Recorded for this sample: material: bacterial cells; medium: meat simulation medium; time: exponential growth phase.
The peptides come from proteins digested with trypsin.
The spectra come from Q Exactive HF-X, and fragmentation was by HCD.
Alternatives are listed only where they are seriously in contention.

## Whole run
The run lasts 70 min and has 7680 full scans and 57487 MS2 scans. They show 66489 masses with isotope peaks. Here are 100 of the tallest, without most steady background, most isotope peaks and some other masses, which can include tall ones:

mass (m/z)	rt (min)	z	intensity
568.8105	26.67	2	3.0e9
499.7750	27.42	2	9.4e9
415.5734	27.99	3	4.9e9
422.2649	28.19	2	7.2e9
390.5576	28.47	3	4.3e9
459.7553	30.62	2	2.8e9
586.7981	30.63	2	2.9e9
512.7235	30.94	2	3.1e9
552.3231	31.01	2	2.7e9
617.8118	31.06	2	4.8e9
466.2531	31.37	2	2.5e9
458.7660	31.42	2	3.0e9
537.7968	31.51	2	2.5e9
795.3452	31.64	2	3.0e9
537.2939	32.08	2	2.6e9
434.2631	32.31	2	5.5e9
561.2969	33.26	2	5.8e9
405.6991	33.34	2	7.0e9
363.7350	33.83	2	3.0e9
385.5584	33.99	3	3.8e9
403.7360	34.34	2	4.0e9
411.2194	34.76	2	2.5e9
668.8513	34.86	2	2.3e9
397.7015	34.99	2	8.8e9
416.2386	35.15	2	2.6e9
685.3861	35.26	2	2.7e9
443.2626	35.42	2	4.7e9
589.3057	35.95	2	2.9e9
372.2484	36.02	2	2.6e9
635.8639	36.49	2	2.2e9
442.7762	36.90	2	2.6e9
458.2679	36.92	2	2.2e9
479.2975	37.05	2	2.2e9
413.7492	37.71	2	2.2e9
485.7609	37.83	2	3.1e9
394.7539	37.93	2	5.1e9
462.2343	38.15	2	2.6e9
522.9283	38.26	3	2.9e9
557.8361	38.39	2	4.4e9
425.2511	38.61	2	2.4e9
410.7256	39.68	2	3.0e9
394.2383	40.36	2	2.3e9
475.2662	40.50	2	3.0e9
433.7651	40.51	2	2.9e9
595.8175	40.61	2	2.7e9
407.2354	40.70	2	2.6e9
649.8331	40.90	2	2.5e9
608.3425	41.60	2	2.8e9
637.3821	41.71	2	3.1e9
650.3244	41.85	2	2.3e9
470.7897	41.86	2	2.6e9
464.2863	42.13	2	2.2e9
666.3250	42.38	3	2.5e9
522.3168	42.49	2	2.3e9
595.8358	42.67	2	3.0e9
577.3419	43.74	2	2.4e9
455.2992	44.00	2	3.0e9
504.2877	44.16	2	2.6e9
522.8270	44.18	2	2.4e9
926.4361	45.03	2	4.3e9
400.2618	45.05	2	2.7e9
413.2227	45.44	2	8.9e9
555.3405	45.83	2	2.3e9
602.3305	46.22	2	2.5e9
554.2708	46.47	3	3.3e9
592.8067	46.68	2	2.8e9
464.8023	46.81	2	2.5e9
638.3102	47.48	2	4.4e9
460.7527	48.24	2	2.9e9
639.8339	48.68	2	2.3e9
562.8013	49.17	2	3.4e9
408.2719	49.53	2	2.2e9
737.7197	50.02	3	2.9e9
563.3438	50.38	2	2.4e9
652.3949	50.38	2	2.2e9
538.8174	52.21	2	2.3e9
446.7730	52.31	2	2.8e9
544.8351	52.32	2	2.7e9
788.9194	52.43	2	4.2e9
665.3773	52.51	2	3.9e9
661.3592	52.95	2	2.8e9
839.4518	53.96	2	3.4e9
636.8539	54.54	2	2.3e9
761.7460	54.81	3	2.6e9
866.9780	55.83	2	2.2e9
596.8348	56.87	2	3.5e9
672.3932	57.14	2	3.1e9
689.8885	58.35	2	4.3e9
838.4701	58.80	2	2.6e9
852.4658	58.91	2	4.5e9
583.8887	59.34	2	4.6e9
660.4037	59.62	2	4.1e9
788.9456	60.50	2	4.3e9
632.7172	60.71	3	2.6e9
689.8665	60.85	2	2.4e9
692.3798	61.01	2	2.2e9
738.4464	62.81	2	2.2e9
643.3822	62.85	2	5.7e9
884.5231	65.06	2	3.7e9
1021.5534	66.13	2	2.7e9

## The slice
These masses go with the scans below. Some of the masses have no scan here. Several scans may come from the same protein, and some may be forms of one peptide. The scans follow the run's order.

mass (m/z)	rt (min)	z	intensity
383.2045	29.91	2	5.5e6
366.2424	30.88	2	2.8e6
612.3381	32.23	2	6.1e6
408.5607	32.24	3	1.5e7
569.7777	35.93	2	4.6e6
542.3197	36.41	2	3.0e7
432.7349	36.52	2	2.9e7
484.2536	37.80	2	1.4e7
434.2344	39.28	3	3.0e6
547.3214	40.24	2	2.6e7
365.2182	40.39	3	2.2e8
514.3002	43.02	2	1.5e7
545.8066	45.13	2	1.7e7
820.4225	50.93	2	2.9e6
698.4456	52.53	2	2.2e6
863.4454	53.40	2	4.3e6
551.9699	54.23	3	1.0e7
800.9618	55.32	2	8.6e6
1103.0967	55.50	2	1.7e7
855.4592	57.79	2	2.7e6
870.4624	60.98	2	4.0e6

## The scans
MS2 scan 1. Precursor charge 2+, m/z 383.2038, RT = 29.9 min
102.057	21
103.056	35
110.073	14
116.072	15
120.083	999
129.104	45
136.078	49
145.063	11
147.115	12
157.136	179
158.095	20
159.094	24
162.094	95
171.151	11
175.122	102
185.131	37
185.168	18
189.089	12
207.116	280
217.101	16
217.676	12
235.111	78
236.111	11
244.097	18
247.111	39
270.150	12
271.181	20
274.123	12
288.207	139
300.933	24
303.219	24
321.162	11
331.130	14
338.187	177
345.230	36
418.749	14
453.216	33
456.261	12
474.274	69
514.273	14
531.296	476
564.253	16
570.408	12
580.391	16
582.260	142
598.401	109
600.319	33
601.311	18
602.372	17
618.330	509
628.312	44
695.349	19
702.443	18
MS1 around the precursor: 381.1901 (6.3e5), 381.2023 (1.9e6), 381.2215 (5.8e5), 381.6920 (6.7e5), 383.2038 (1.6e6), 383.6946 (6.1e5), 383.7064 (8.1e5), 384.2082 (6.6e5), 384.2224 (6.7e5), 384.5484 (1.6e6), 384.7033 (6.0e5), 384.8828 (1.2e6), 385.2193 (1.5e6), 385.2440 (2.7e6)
Fragment assignments: y1 +R = 175.12, y2 +I = 288.21, y4 +GE = 474.27, y5 +G = 531.30, y6 +S = 618.33, b2 +FS = 235.11, y1-NH3 = 158.10, y2-NH3 = 271.18, y4-H2O = 456.26, y5-NH3 = 514.27, y6-H2O = 600.32, b2-H2O = 217.10, b3-H2O = 274.12, a2 = 207.12, internal SG = 145.06, internal GGE = 244.10, internal SGGE = 331.13, imm. E = 102.06, imm. F = 120.08
Candidate: FSGGEIR 0.99

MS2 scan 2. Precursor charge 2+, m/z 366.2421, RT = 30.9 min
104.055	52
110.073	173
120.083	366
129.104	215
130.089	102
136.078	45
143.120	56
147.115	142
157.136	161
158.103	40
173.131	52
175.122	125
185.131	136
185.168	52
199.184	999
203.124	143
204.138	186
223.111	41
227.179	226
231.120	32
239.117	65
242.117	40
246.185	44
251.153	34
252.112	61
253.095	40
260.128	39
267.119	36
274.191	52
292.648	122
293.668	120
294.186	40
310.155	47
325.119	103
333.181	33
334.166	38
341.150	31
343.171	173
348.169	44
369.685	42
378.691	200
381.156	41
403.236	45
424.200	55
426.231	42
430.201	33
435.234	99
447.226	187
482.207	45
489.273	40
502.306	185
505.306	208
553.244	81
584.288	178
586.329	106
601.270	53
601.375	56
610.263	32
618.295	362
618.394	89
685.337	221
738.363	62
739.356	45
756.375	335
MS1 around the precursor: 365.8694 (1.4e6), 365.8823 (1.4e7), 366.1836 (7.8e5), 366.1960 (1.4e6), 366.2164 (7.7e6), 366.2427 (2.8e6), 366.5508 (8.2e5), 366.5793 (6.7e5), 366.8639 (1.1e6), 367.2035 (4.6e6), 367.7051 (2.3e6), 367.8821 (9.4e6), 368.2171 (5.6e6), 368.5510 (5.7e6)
Fragment assignments: y1 +K = 147.12, y2 +V = 246.19, y5 +STA = 505.31, y6 +L = 618.39, b2 +IL = 227.18, y1-H2O = 129.10, y1-NH3 = 130.09, a2 = 199.18, internal STA-H2O = 242.12, internal STA = 260.13
Candidate: ILSTAVK 0.45
Probable second peptide in the scan: LLIATHNEGK (3+, m/z 365.88): y2 = 204.14, y3 = 333.18, y4 = 447.23, y5 = 584.29, y6 = 685.34, y7 = 756.38

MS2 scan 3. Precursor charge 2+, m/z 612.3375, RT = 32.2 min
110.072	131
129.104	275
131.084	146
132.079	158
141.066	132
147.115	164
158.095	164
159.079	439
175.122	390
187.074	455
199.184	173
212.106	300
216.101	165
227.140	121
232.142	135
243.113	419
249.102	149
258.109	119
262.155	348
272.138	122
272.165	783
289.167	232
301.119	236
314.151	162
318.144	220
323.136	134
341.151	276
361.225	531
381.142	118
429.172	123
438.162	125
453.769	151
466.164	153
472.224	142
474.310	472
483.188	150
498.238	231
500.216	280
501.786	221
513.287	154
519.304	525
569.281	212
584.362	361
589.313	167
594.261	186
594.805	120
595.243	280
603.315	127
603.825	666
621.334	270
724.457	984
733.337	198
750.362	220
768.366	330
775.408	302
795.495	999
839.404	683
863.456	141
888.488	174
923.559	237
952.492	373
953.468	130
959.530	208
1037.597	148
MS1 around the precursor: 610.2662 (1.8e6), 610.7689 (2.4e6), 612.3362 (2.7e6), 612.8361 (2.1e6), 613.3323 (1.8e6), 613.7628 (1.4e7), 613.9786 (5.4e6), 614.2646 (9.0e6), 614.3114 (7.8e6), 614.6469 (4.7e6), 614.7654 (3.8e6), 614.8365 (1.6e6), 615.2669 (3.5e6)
Fragment assignments: y1 +R = 175.12, y2 +S = 262.16, y3 +V = 361.23, y4 +I = 474.31, y6 +IH = 724.46, y7 +A = 795.50, y8 +Q = 923.56, y9 +N = 1037.60, y9++ = 519.30, b2 +GE = 187.07, b3 +N = 301.12, b5 +QA = 500.22, b7 +IH = 750.36, b8 +I = 863.46, y1-NH3 = 158.10, y8-NH3++ = 453.77, b5-NH3 = 483.19, b7-NH3 = 733.34, a2 = 159.08, a5 = 472.22, parent-NH3++ = 603.83, internal NQ = 243.11, internal NQA = 314.15, imm. H = 110.07
Candidate: GENQAIHIVSR 0.99

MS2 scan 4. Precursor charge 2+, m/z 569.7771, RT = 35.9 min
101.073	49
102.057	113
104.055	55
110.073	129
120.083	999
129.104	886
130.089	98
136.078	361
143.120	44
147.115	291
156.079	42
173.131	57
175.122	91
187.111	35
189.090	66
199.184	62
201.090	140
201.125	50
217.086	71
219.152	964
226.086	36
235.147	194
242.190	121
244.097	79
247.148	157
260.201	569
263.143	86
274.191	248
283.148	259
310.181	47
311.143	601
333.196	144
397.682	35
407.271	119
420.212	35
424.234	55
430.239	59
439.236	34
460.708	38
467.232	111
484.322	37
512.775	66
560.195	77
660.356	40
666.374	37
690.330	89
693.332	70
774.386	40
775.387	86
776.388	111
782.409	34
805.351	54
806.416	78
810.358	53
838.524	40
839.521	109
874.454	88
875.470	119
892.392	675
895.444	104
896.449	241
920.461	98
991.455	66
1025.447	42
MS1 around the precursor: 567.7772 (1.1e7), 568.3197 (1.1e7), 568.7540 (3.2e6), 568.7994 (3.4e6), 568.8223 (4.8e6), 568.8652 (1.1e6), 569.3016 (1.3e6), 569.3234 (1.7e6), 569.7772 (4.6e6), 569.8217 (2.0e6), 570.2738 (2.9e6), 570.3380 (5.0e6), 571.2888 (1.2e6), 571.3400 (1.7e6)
Fragment assignments: y1 +R = 175.12, y6 = 810.36, y8 +SQ = 1025.45, b2 +LS = 201.13, y7-H2O++ = 460.71, a2 = 173.13, imm. M = 104.06
Candidate: LSQDLM[Oxidation]EMR 0.55; else LSQDLMEM[Oxidation]R 0.35

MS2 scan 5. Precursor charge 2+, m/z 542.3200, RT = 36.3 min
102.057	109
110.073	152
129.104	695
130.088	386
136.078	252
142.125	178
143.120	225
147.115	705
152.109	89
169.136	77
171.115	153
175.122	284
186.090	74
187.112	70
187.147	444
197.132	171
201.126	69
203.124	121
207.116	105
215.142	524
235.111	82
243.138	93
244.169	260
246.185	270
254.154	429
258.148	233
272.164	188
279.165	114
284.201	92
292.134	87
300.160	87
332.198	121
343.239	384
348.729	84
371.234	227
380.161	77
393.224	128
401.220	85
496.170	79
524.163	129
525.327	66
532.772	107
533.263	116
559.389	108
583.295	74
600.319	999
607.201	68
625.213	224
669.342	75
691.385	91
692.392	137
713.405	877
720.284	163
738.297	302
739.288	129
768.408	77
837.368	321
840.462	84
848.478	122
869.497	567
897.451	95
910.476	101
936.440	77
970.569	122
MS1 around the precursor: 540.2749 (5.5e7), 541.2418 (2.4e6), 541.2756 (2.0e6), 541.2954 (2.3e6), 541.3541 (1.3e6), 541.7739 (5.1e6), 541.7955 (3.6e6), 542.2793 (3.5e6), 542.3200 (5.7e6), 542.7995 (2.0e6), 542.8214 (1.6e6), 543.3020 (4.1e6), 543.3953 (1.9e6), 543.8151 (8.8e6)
Fragment assignments: y1 +K = 147.12, y4 +GAG = 332.20, y7 +GPN = 600.32, y8 +L = 713.41, y10 +GV = 869.50, b2 +LT = 215.14, b3 +G = 272.16, b4 +V = 371.23, y1-H2O = 129.10, y1-NH3 = 130.09, y2-NH3 = 187.11, y3-NH3 = 258.15, y7-NH3 = 583.30, b2-H2O = 197.13, b3-H2O = 254.15, a2 = 187.15, a3 = 244.17, a4 = 343.24, internal LG-CO = 143.12, internal LG = 171.12, internal GAG = 186.09
Candidate: LTGVLGPNGAGK 0.99

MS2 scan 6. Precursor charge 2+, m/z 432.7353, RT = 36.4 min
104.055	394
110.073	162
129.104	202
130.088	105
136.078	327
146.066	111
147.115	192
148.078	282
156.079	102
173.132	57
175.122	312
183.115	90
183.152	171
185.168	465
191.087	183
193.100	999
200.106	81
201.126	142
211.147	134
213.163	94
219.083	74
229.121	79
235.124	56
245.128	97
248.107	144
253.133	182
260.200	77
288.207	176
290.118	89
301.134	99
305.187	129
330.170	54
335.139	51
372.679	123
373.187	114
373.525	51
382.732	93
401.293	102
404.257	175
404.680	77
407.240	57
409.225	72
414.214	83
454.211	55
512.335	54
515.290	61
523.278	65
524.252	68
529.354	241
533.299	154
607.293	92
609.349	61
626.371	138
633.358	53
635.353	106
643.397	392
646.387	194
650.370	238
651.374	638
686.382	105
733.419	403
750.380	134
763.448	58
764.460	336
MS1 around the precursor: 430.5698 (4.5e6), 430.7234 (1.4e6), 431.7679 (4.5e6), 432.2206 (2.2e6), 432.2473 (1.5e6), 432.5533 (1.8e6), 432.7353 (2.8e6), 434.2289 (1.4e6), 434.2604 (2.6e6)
Fragment assignments: y1 +K = 147.12, y3 +GT = 305.19, y4 +V = 404.26, y5 +E = 533.30, y6 +I = 646.39, y7 +S = 733.42, b2 +MS = 219.08, y1-H2O = 129.10, y1-NH3 = 130.09, y5-H2O = 515.29, a2 = 191.09, imm. M = 104.06
Candidate: MSIEVGTK 0.99

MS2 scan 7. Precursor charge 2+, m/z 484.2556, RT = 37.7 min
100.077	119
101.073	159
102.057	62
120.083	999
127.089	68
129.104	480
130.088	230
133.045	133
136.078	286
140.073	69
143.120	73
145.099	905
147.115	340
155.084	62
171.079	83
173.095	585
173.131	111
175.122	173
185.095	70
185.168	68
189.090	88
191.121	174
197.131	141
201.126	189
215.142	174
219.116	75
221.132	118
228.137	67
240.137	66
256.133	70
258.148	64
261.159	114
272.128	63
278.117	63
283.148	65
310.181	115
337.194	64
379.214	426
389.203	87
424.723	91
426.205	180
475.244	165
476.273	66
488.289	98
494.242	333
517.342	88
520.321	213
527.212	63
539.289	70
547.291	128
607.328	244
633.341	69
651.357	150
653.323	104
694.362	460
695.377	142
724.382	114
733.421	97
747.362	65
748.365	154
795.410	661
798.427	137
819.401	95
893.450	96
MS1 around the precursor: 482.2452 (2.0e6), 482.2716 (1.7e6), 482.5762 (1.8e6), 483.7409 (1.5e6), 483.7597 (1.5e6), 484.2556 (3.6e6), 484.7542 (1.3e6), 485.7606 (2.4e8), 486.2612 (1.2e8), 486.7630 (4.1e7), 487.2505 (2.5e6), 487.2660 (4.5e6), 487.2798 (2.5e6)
Fragment assignments: y1 +R = 175.12, y3 +GF = 379.21, y4 +D = 494.24, y5 +I = 607.33, y6 +S = 694.36, y7 +T = 795.41, b2 +TA = 173.10, y7-H2O++ = 389.20, y8-H2O++ = 424.72, b2-H2O = 155.08, b3-H2O = 256.13, a2 = 145.10, parent-H2O++ = 475.24, internal TS-H2O = 171.08, internal SI-CO = 173.13, internal TS = 189.09, internal SI = 201.13, imm. F = 120.08
Candidate: TATSIDGFR 0.99

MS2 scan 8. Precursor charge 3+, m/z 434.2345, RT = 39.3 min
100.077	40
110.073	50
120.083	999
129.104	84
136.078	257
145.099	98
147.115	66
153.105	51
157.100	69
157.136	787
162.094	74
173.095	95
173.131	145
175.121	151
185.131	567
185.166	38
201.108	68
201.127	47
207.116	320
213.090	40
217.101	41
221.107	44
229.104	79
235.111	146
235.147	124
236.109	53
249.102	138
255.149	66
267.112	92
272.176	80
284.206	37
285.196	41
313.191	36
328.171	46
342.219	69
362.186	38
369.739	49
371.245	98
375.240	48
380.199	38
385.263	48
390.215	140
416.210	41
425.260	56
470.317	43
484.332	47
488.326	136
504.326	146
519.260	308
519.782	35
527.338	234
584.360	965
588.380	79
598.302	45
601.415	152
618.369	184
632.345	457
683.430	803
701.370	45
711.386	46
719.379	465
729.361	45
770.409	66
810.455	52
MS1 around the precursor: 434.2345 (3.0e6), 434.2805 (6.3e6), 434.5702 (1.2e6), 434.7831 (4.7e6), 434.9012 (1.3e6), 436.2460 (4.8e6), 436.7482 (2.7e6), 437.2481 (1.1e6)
Fragment assignments: y1 +K = 147.12, y5 = 598.30, y6 +I = 711.39, y7 +V = 810.46, y9++ +PM = 519.78, y1-H2O = 129.10, a2 = 235.15, imm. H = 110.07, imm. Y = 136.08
Candidate: VYPMVIAQDHK 0.90

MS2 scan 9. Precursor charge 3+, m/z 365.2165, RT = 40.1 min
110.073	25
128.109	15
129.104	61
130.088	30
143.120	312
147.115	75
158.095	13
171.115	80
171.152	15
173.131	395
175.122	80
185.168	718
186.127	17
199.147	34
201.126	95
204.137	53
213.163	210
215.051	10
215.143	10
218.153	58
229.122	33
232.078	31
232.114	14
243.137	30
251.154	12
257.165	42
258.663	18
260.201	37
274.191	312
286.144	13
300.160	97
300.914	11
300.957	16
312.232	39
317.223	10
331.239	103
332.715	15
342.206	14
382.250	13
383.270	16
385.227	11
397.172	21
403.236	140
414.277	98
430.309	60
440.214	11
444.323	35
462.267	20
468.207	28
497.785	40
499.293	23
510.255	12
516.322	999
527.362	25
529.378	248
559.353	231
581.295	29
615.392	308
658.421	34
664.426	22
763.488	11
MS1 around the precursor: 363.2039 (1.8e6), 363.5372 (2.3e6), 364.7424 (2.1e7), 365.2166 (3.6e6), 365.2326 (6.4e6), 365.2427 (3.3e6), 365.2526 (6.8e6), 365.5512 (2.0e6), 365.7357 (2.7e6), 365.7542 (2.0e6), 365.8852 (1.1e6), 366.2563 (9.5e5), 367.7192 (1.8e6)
Fragment assignments: y1 +K = 147.12, y2 +G = 204.14, y3 +L = 317.22, y4 +P = 414.28, y5 +I = 527.36, y6 +H = 664.43, y6++ = 332.72, y7 +V = 763.49, y7++ = 382.25, y8++ +C[Carbamidomethyl] = 462.27, y9++ +A = 497.79, b2 +VA = 171.12, y1-H2O = 129.10, y1-NH3 = 130.09, y2-H2O = 186.13, a2 = 143.12, imm. H = 110.07
Candidate: VAC[Carbamidomethyl]VHIPLGK 0.90

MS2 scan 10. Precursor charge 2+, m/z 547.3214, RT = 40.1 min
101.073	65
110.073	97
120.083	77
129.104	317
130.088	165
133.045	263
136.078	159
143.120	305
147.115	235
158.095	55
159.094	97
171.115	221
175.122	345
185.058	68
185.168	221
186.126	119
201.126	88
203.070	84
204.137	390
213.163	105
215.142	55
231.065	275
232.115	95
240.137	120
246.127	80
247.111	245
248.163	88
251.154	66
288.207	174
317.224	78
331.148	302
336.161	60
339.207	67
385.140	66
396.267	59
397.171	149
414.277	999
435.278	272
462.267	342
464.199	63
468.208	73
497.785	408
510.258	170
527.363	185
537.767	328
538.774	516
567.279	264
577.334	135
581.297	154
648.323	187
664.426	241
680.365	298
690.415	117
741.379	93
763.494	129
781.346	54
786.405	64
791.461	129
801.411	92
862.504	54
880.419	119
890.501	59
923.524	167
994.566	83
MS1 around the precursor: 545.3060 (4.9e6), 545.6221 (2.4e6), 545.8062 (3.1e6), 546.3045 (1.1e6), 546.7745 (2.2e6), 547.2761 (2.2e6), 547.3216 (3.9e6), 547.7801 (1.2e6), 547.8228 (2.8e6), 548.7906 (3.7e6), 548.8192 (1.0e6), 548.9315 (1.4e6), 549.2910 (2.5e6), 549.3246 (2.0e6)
Same neutral mass as scan 9, at another charge and at about the same time. Recurring here: scan 9's y2, y3, y4, y5, y6, y7, y8++ and y9++.
Fragment assignments: y1 +K = 147.12, y2 +G = 204.14, y3 +L = 317.22, y4 +P = 414.28, y5 +I = 527.36, y6 +H = 664.43, y7 +V = 763.49, y8 +C[Carbamidomethyl] = 923.52, y8++ = 462.27, y9 +A = 994.57, y9++ = 497.79, b2 +VA = 171.12, b3 +C[Carbamidomethyl] = 331.15, b5 +VH = 567.28, b6 +I = 680.37, b8 +PL = 890.50, y1-H2O = 129.10, y1-NH3 = 130.09, y2-H2O = 186.13, y4-H2O = 396.27, a2 = 143.12, a8 = 862.50, internal HI = 251.15, internal C[Carbamidomethyl]VH = 397.17, internal AC[Carbamidomethyl]VH = 468.21, internal C[Carbamidomethyl]VHI = 510.26, imm. H = 110.07, imm. C(cam) = 133.05
Candidate: VAC[Carbamidomethyl]VHIPLGK 0.99

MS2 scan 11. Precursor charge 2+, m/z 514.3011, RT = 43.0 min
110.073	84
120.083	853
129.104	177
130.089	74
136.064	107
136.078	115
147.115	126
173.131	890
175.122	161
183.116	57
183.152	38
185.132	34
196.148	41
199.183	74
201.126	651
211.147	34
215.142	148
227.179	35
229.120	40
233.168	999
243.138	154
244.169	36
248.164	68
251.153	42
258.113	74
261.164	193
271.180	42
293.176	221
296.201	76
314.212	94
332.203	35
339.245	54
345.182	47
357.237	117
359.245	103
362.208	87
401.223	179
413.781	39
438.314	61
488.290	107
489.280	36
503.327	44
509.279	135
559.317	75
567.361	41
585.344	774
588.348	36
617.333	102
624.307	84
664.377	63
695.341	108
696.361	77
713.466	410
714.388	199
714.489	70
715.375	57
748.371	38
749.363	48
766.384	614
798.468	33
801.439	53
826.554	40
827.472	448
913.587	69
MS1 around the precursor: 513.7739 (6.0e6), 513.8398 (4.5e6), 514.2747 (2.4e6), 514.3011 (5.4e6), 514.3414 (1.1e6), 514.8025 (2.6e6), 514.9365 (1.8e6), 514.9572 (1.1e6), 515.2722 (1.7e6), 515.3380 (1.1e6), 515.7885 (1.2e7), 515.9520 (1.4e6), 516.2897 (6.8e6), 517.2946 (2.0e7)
Fragment assignments: y1 +R = 175.12, y3 +IA = 359.25, y4 +E = 488.29, y5 +P = 585.34, y5++ = 293.18, y6 +E = 714.39, y7 +I = 827.47, b2 +SI = 201.13, b3 +I = 314.21, b2-H2O = 183.12, b3-H2O = 296.20, a2 = 173.13
Candidate: SIIEPEIAR 0.99
Probable second peptide in the scan: FIAADFNTK (2+, m/z 513.77): y1 = 147.12, y2 = 248.16, b2 = 261.16, b3 = 332.20, y3 = 362.21, y4 = 509.28, y5 = 624.31, y6 = 695.34, y7 = 766.38

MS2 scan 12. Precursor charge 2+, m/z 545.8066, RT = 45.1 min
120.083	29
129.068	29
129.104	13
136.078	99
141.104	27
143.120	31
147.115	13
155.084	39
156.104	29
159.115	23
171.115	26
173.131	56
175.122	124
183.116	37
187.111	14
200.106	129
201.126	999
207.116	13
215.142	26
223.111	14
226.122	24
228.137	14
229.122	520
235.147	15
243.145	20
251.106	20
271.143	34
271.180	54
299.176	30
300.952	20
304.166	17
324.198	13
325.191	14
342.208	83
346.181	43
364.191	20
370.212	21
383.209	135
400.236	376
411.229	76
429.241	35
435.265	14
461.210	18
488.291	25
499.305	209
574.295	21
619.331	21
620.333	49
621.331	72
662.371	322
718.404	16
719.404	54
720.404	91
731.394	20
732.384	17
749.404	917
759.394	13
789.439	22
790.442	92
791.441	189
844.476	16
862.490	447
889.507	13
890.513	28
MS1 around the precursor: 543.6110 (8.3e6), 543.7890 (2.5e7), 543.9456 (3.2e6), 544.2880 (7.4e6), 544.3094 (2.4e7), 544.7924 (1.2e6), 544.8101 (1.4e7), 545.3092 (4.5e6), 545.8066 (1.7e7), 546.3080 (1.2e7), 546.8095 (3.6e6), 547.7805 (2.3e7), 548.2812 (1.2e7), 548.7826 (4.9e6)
Fragment assignments: y1 +R = 175.12, y3 +PQ = 400.24, y4 +V = 499.31, y5 +Y = 662.37, y6 +S = 749.40, y7 +I = 862.49, y8++ +I = 488.29, b2 +DI = 229.12, b3 +I = 342.21, b4 +S = 429.24, y3-NH3 = 383.21, y6-H2O = 731.39, y6-NH3 = 732.38, y7-H2O = 844.48, b3-H2O = 324.20, b4-H2O = 411.23, b5-H2O = 574.30, a2 = 201.13, internal SY-CO = 223.11, internal PQ = 226.12, internal SY = 251.11, internal VPQ = 325.19, internal ISY-H2O = 346.18, internal ISY = 364.19, imm. Y = 136.08
Candidate: DIISYVPQR 0.99
Probable second peptide in the scan: AGAVAVMALER (2+, m/z 544.31): b2 = 129.07, b3 = 200.11, b4 = 299.18, y2 = 304.17, b5 = 370.21, y5 = 619.33, y6 = 718.40, y7 = 789.44

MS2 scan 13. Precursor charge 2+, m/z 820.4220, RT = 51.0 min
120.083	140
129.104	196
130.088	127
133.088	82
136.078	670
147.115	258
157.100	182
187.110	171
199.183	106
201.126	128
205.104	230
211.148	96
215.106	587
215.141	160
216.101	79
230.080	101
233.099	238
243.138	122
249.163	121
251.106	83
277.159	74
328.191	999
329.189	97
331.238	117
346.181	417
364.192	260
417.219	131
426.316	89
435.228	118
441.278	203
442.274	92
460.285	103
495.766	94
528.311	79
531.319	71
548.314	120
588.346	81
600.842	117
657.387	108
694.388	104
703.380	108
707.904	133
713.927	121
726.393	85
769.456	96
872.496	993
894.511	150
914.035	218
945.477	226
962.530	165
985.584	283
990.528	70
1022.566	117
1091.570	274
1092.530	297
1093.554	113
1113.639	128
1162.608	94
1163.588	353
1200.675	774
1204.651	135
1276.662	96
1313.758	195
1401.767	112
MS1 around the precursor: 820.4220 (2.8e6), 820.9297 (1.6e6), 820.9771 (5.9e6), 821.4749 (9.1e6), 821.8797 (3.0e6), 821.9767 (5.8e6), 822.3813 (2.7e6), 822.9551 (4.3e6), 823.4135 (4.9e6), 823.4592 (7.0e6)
Fragment assignments: y1 +K = 147.12, y3 +LA = 331.24, y4 +E = 460.29, y5 +A = 531.32, y6 +Y = 694.39, y8 +SI = 894.51, y9 +Q = 1022.57, b2 +TM = 233.10, y1-H2O = 129.10, y1-NH3 = 130.09, y2-NH3 = 201.13, y4-H2O = 442.27, a2 = 205.10, imm. Y = 136.08
Candidate: TMADAQQSIYAELAK 0.90

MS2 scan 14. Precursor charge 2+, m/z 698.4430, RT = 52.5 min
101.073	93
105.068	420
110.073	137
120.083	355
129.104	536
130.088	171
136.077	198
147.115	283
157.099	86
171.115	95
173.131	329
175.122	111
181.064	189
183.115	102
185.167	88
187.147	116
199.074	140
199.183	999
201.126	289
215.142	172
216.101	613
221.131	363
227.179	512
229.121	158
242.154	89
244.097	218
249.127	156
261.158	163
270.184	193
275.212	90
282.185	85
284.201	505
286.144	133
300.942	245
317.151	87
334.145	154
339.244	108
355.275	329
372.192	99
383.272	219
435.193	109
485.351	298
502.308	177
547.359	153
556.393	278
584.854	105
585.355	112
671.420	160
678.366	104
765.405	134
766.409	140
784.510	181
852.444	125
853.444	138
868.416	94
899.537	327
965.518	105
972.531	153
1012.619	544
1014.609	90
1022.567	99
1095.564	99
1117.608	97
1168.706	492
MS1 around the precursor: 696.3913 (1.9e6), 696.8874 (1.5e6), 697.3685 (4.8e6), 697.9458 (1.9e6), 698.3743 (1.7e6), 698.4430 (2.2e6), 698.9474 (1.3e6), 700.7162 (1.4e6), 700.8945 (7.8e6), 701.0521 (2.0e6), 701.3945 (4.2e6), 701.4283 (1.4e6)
Fragment assignments: y1 +K = 147.12, y2 +K = 275.21, y4 +PI = 485.35, y5 +A = 556.39, y6 +D = 671.42, y7 +I = 784.51, y8 +D = 899.54, y9 +L = 1012.62, y11 +GV = 1168.71, y11++ = 584.85, b2 +LI = 227.18, b3 +G = 284.20, b4 +V = 383.27, y1-H2O = 129.10, y1-NH3 = 130.09, a2 = 199.18, a4 = 355.28, internal IGV = 270.18, internal API = 282.19, internal PIK = 339.24, y11++ isotope = 585.36
Candidate: LIGVLDIDAPIKK as its M+1 isotope 0.99

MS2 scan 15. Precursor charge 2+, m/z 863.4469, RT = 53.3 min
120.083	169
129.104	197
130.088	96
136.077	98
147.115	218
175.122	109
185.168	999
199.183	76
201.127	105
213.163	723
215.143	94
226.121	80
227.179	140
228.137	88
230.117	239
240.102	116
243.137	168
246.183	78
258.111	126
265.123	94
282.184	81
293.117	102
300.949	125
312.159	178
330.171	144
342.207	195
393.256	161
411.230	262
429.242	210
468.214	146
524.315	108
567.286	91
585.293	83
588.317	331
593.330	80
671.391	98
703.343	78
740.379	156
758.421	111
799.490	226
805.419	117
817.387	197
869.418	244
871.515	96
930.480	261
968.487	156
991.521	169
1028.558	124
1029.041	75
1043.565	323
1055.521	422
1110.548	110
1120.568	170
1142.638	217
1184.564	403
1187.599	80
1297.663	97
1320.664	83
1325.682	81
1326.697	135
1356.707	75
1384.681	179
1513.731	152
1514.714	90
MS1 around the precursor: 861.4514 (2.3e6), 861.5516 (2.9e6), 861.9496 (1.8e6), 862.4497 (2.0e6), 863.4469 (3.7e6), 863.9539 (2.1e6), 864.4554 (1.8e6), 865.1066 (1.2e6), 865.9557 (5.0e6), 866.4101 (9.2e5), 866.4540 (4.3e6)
Fragment assignments: y1 +K = 147.12, y2 +V = 246.18, y3 +F = 393.26, y5 +AE = 593.33, y6 +M[Oxidation] = 740.38, y7 +E = 869.42, y8 +V = 968.49, y9 +S = 1055.52, y10 +E = 1184.56, y11 +L = 1297.66, y12 +S = 1384.68, y13 +E = 1513.73, b2 +VI = 213.16, b3 +E = 342.21, b4 +S = 429.24, y1-H2O = 129.10, y1-NH3 = 130.09, y7-CH4SO = 805.42, y9-CH4SO = 991.52, y10-CH4SO = 1120.57, b4-H2O = 411.23, b5-H2O = 524.32, a2 = 185.17, internal SL = 201.13, internal IE-CO = 215.14, internal IE = 243.14, internal IES-H2O = 312.16, internal IES = 330.17, imm. F = 120.08
Candidate: VIESLESVEM[Oxidation]AEFVK 0.99
Probable second peptide in the scan: EQLDVVLLNDPAASSR (2+, m/z 863.97): y1 = 175.12, b2 = 258.11, b5 = 585.29, y6 = 588.32, y7 = 703.34, y8 = 817.39, y9 = 930.48, y10 = 1043.57, y11 = 1142.64

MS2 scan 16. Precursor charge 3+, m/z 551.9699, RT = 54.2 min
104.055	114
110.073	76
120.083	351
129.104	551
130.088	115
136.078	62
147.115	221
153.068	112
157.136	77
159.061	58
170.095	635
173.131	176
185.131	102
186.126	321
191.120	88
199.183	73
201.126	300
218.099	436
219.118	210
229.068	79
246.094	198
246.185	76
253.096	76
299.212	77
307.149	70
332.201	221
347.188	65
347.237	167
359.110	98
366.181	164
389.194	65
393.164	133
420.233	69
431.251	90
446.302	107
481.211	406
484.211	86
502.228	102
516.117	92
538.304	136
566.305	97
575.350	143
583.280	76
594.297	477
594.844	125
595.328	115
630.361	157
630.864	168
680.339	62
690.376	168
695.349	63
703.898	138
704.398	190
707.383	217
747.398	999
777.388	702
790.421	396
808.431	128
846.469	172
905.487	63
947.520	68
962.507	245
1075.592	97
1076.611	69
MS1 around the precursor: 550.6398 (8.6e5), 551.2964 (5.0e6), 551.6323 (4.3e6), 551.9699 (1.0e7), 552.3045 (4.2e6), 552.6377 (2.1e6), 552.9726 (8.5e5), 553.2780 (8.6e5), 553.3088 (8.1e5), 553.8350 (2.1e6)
Fragment assignments: y1 +K = 147.12, y2 +V = 246.19, y3 +T = 347.24, y4 +V = 446.30, y5 +E = 575.35, y6 +D = 690.38, y7 +G = 747.40, y8 +V = 846.47, y9 +T = 947.52, b3 +DIH = 366.18, b4 +D = 481.21, b5 +I = 594.30, b6 +L = 707.38, b7 +T = 808.43, y1-H2O = 129.10, y1-NH3 = 130.09, b7-H2O = 790.42, a2 = 201.13, a5 = 566.31, imm. H = 110.07
Candidate: DIHDILTVGDEVTVK 0.99

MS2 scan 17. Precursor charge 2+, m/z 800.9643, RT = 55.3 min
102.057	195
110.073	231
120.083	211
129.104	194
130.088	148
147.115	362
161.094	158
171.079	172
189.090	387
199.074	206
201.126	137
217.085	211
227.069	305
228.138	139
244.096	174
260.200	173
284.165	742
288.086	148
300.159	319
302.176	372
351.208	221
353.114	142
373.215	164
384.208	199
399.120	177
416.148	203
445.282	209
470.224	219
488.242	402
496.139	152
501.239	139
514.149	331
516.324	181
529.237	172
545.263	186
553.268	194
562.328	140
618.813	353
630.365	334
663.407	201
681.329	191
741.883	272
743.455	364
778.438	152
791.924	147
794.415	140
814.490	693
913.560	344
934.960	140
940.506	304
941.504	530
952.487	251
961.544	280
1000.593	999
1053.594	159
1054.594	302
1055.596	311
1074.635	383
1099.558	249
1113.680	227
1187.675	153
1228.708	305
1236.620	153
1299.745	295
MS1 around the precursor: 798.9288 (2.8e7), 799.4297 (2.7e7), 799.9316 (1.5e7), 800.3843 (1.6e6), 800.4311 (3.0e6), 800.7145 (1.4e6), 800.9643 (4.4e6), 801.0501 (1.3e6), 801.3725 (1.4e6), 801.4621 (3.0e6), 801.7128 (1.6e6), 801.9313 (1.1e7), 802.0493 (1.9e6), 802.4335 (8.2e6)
Fragment assignments: none
Candidate: no confident match

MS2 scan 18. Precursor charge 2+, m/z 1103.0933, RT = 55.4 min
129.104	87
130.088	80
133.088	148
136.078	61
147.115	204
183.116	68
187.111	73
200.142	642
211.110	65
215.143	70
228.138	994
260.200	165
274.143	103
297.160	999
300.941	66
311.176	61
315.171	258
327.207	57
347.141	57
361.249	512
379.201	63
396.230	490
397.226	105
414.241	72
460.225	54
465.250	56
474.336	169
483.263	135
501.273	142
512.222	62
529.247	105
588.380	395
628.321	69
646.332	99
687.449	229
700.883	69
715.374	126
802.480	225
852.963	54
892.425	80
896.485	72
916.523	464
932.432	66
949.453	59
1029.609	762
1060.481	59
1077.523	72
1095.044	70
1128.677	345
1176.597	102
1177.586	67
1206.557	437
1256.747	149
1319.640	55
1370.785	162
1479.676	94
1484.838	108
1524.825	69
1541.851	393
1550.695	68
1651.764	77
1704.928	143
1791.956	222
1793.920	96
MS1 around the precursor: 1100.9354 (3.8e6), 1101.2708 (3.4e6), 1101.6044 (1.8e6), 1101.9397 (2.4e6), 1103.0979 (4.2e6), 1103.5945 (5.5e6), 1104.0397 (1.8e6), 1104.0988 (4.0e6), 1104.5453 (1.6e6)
Fragment assignments: y1 +K = 147.12, y2 +I = 260.20, y3 +T = 361.25, y4 +L = 474.34, y5 +N = 588.38, y6 +V = 687.45, y7 +D = 802.48, y8 +N = 916.52, y9 +L = 1029.61, y10 +V = 1128.68, y11 +Q = 1256.75, y12 +N = 1370.79, y13 +N = 1484.84, y14 +G = 1541.85, y15 +Y = 1704.93, y15++ = 852.96, y16 +S = 1791.96, y16++ = 896.49, b2 +NL = 228.14, b3 +S = 315.17, b4 +V = 414.24, b5 +S = 501.27, b9 = 949.45, y1-H2O = 129.10, y1-NH3 = 130.09, y14-NH3 = 1524.83, b2-NH3 = 211.11, b3-H2O = 297.16, b4-H2O = 396.23, b5-H2O = 483.26, b6-H2O = 646.33, b9-NH3 = 932.43, b10-NH3 = 1060.48, a2 = 200.14, internal SV = 187.11, internal LT = 215.14, internal SVS = 274.14, imm. Y = 136.08
Candidate: NLSVSYGNNQVLNDVNLTIK 0.99
Probable second peptide in the scan: QVVSAATAC[Carbamidomethyl]IPFLENDDSNR (2+, m/z 1104.04): b3 = 327.21, y10 = 1206.56, y11 = 1319.64, y12 = 1479.68, y14 = 1651.76

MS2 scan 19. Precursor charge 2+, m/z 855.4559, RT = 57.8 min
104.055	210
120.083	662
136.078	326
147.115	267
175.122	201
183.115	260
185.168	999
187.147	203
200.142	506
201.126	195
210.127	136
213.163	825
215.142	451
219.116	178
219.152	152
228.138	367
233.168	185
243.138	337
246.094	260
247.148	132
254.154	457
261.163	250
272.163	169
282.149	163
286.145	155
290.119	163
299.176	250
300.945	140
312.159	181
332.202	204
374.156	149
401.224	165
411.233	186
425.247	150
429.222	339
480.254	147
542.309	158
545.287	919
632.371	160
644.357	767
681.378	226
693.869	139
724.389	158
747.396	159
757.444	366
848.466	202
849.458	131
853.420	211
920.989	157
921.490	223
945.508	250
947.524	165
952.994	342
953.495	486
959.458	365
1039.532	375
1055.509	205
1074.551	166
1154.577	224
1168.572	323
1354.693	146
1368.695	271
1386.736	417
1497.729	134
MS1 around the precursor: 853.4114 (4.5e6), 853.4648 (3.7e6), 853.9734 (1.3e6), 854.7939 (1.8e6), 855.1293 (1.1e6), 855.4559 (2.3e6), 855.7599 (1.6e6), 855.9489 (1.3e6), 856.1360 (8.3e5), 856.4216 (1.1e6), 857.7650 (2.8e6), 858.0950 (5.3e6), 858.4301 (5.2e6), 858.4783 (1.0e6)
Relative to scan 15, this peptide measures about 15.98 Da lighter. Shared peaks include that scan's b2 and y1. Moved by the same mass: scan 15's y6 to 724.39, y7 to 853.42, y9 to 1039.53, y10 to 1168.57, y12 to 1368.70.
Fragment assignments: y1 +K = 147.12, y6 = 724.39, y7 +E = 853.42, y9 +SV = 1039.53, y10 +E = 1168.57, y12 +SL = 1368.70, y13 +E = 1497.73, b2 +VI = 213.16, b4-H2O = 411.23, a2 = 185.17, imm. M = 104.06, imm. F = 120.08
Candidate: VIESLESVEMAEFVK 0.90

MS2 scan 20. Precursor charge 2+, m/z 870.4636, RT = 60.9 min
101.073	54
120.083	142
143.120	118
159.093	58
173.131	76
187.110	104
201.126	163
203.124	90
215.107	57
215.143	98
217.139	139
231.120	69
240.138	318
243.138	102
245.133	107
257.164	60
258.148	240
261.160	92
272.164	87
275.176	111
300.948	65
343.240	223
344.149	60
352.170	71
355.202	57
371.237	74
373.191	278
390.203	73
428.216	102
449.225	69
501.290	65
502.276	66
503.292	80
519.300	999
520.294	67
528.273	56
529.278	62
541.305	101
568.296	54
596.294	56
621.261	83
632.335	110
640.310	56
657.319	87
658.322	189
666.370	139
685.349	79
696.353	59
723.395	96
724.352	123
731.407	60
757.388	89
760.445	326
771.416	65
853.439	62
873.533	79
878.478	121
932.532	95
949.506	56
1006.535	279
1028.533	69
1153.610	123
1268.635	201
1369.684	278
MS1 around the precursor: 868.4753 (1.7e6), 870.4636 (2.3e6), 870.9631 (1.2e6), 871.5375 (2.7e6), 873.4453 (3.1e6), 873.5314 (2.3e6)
Fragment assignments: y3 +GGK = 261.16, y4 +E = 390.20, y5 +L = 503.29, y6 +E = 632.34, y7 +V = 731.41, y8 +F = 878.48, y9 +A = 949.51, y10 +G = 1006.54, y11 +F = 1153.61, y12 +N[Deamidated] = 1268.64, y13 +T = 1369.68, y13++ = 685.35, b2 +VT = 201.13, b3 +G = 258.15, b4 +I = 371.24, y2-NH3 = 187.11, y11-H2O++ = 568.30, b3-H2O = 240.14, a2 = 173.13, a4 = 343.24, internal TGI = 272.16, imm. F = 120.08
Candidate: VTGITN[Deamidated]FGAFVELEGGK 0.99

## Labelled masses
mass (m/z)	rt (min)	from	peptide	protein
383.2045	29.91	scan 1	FSGGEIR	yjbO
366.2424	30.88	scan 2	ILSTAVK (only a guess)	menH, if the peptide is right
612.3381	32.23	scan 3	GENQAIHIVSR	yjbO
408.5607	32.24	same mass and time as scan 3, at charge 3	GENQAIHIVSR	yjbO
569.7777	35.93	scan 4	LSQDLM[Oxidation]EMR (site uncertain)	FadR family transcriptional regulator (A0A1D2KL54)
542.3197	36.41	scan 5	LTGVLGPNGAGK	Manganese ABC transporter ATP-binding protein (A0A1D2L3V3)
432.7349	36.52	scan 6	MSIEVGTK	Putative RNA degradation protein (A0A1D2JZ21)
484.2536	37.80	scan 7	TATSIDGFR	menH
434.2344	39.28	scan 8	VYPMVIAQDHK	purD
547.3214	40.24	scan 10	VAC[Carbamidomethyl]VHIPLGK	msrC
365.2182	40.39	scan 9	VAC[Carbamidomethyl]VHIPLGK	msrC
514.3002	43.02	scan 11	SIIEPEIAR	FadR family transcriptional regulator (A0A1D2KL54)
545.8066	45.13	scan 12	DIISYVPQR	Manganese ABC transporter ATP-binding protein (A0A1D2L3V3)
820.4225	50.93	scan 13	TMADAQQSIYAELAK	purD
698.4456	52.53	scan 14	LIGVLDIDAPIKK as its M+1 isotope	msrC
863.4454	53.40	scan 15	VIESLESVEM[Oxidation]AEFVK	Manganese ABC transporter ATP-binding protein (A0A1D2L3V3)
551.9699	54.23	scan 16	DIHDILTVGDEVTVK	Putative RNA degradation protein (A0A1D2JZ21)
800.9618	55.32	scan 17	no label	-
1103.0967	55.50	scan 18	NLSVSYGNNQVLNDVNLTIK	Manganese ABC transporter ATP-binding protein (A0A1D2L3V3)
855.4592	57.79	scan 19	VIESLESVEMAEFVK	Manganese ABC transporter ATP-binding protein (A0A1D2L3V3)
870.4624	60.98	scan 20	VTGITN[Deamidated]FGAFVELEGGK	Putative RNA degradation protein (A0A1D2JZ21)

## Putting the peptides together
- Scans 1 and 3: 2 peptides of Pseudouridine synthase (yjbO, A0A2X0QQA0). These scans cover residues 35-41 and 122-132 of its 293 residues.
- Scans 4 and 11: 2 peptides of FadR family transcriptional regulator (CNY62_08315, A0A1D2KL54). These scans cover residues 97-114 of its 228 residues.
- Scans 5, 12, 15, 18 and 19: 4 peptides of Manganese ABC transporter ATP-binding protein (CNY62_04345, A0A1D2L3V3). These scans cover residues 5-24, 28-39, 64-72 and 109-123 of its 230 residues.
- Scans 6, 16 and 20: 3 peptides of Putative RNA degradation protein (BTBSAS_60010, A0A1D2JZ21). These scans cover residues 1-8, 13-29 and 45-59 of its 145 residues.
- Scans 8 and 13: 2 peptides of Phosphoribosylamine--glycine ligase (purD, A0A1D2LE71). These scans cover residues 205-215 and 389-403 of its 435 residues.
- Scans 9, 10 and 14: 2 peptides of Free methionine-(R)-sulfoxide reductase (msrC, A0A1D2K8K0). These scans cover residues 64-73 and 118-130 of its 147 residues.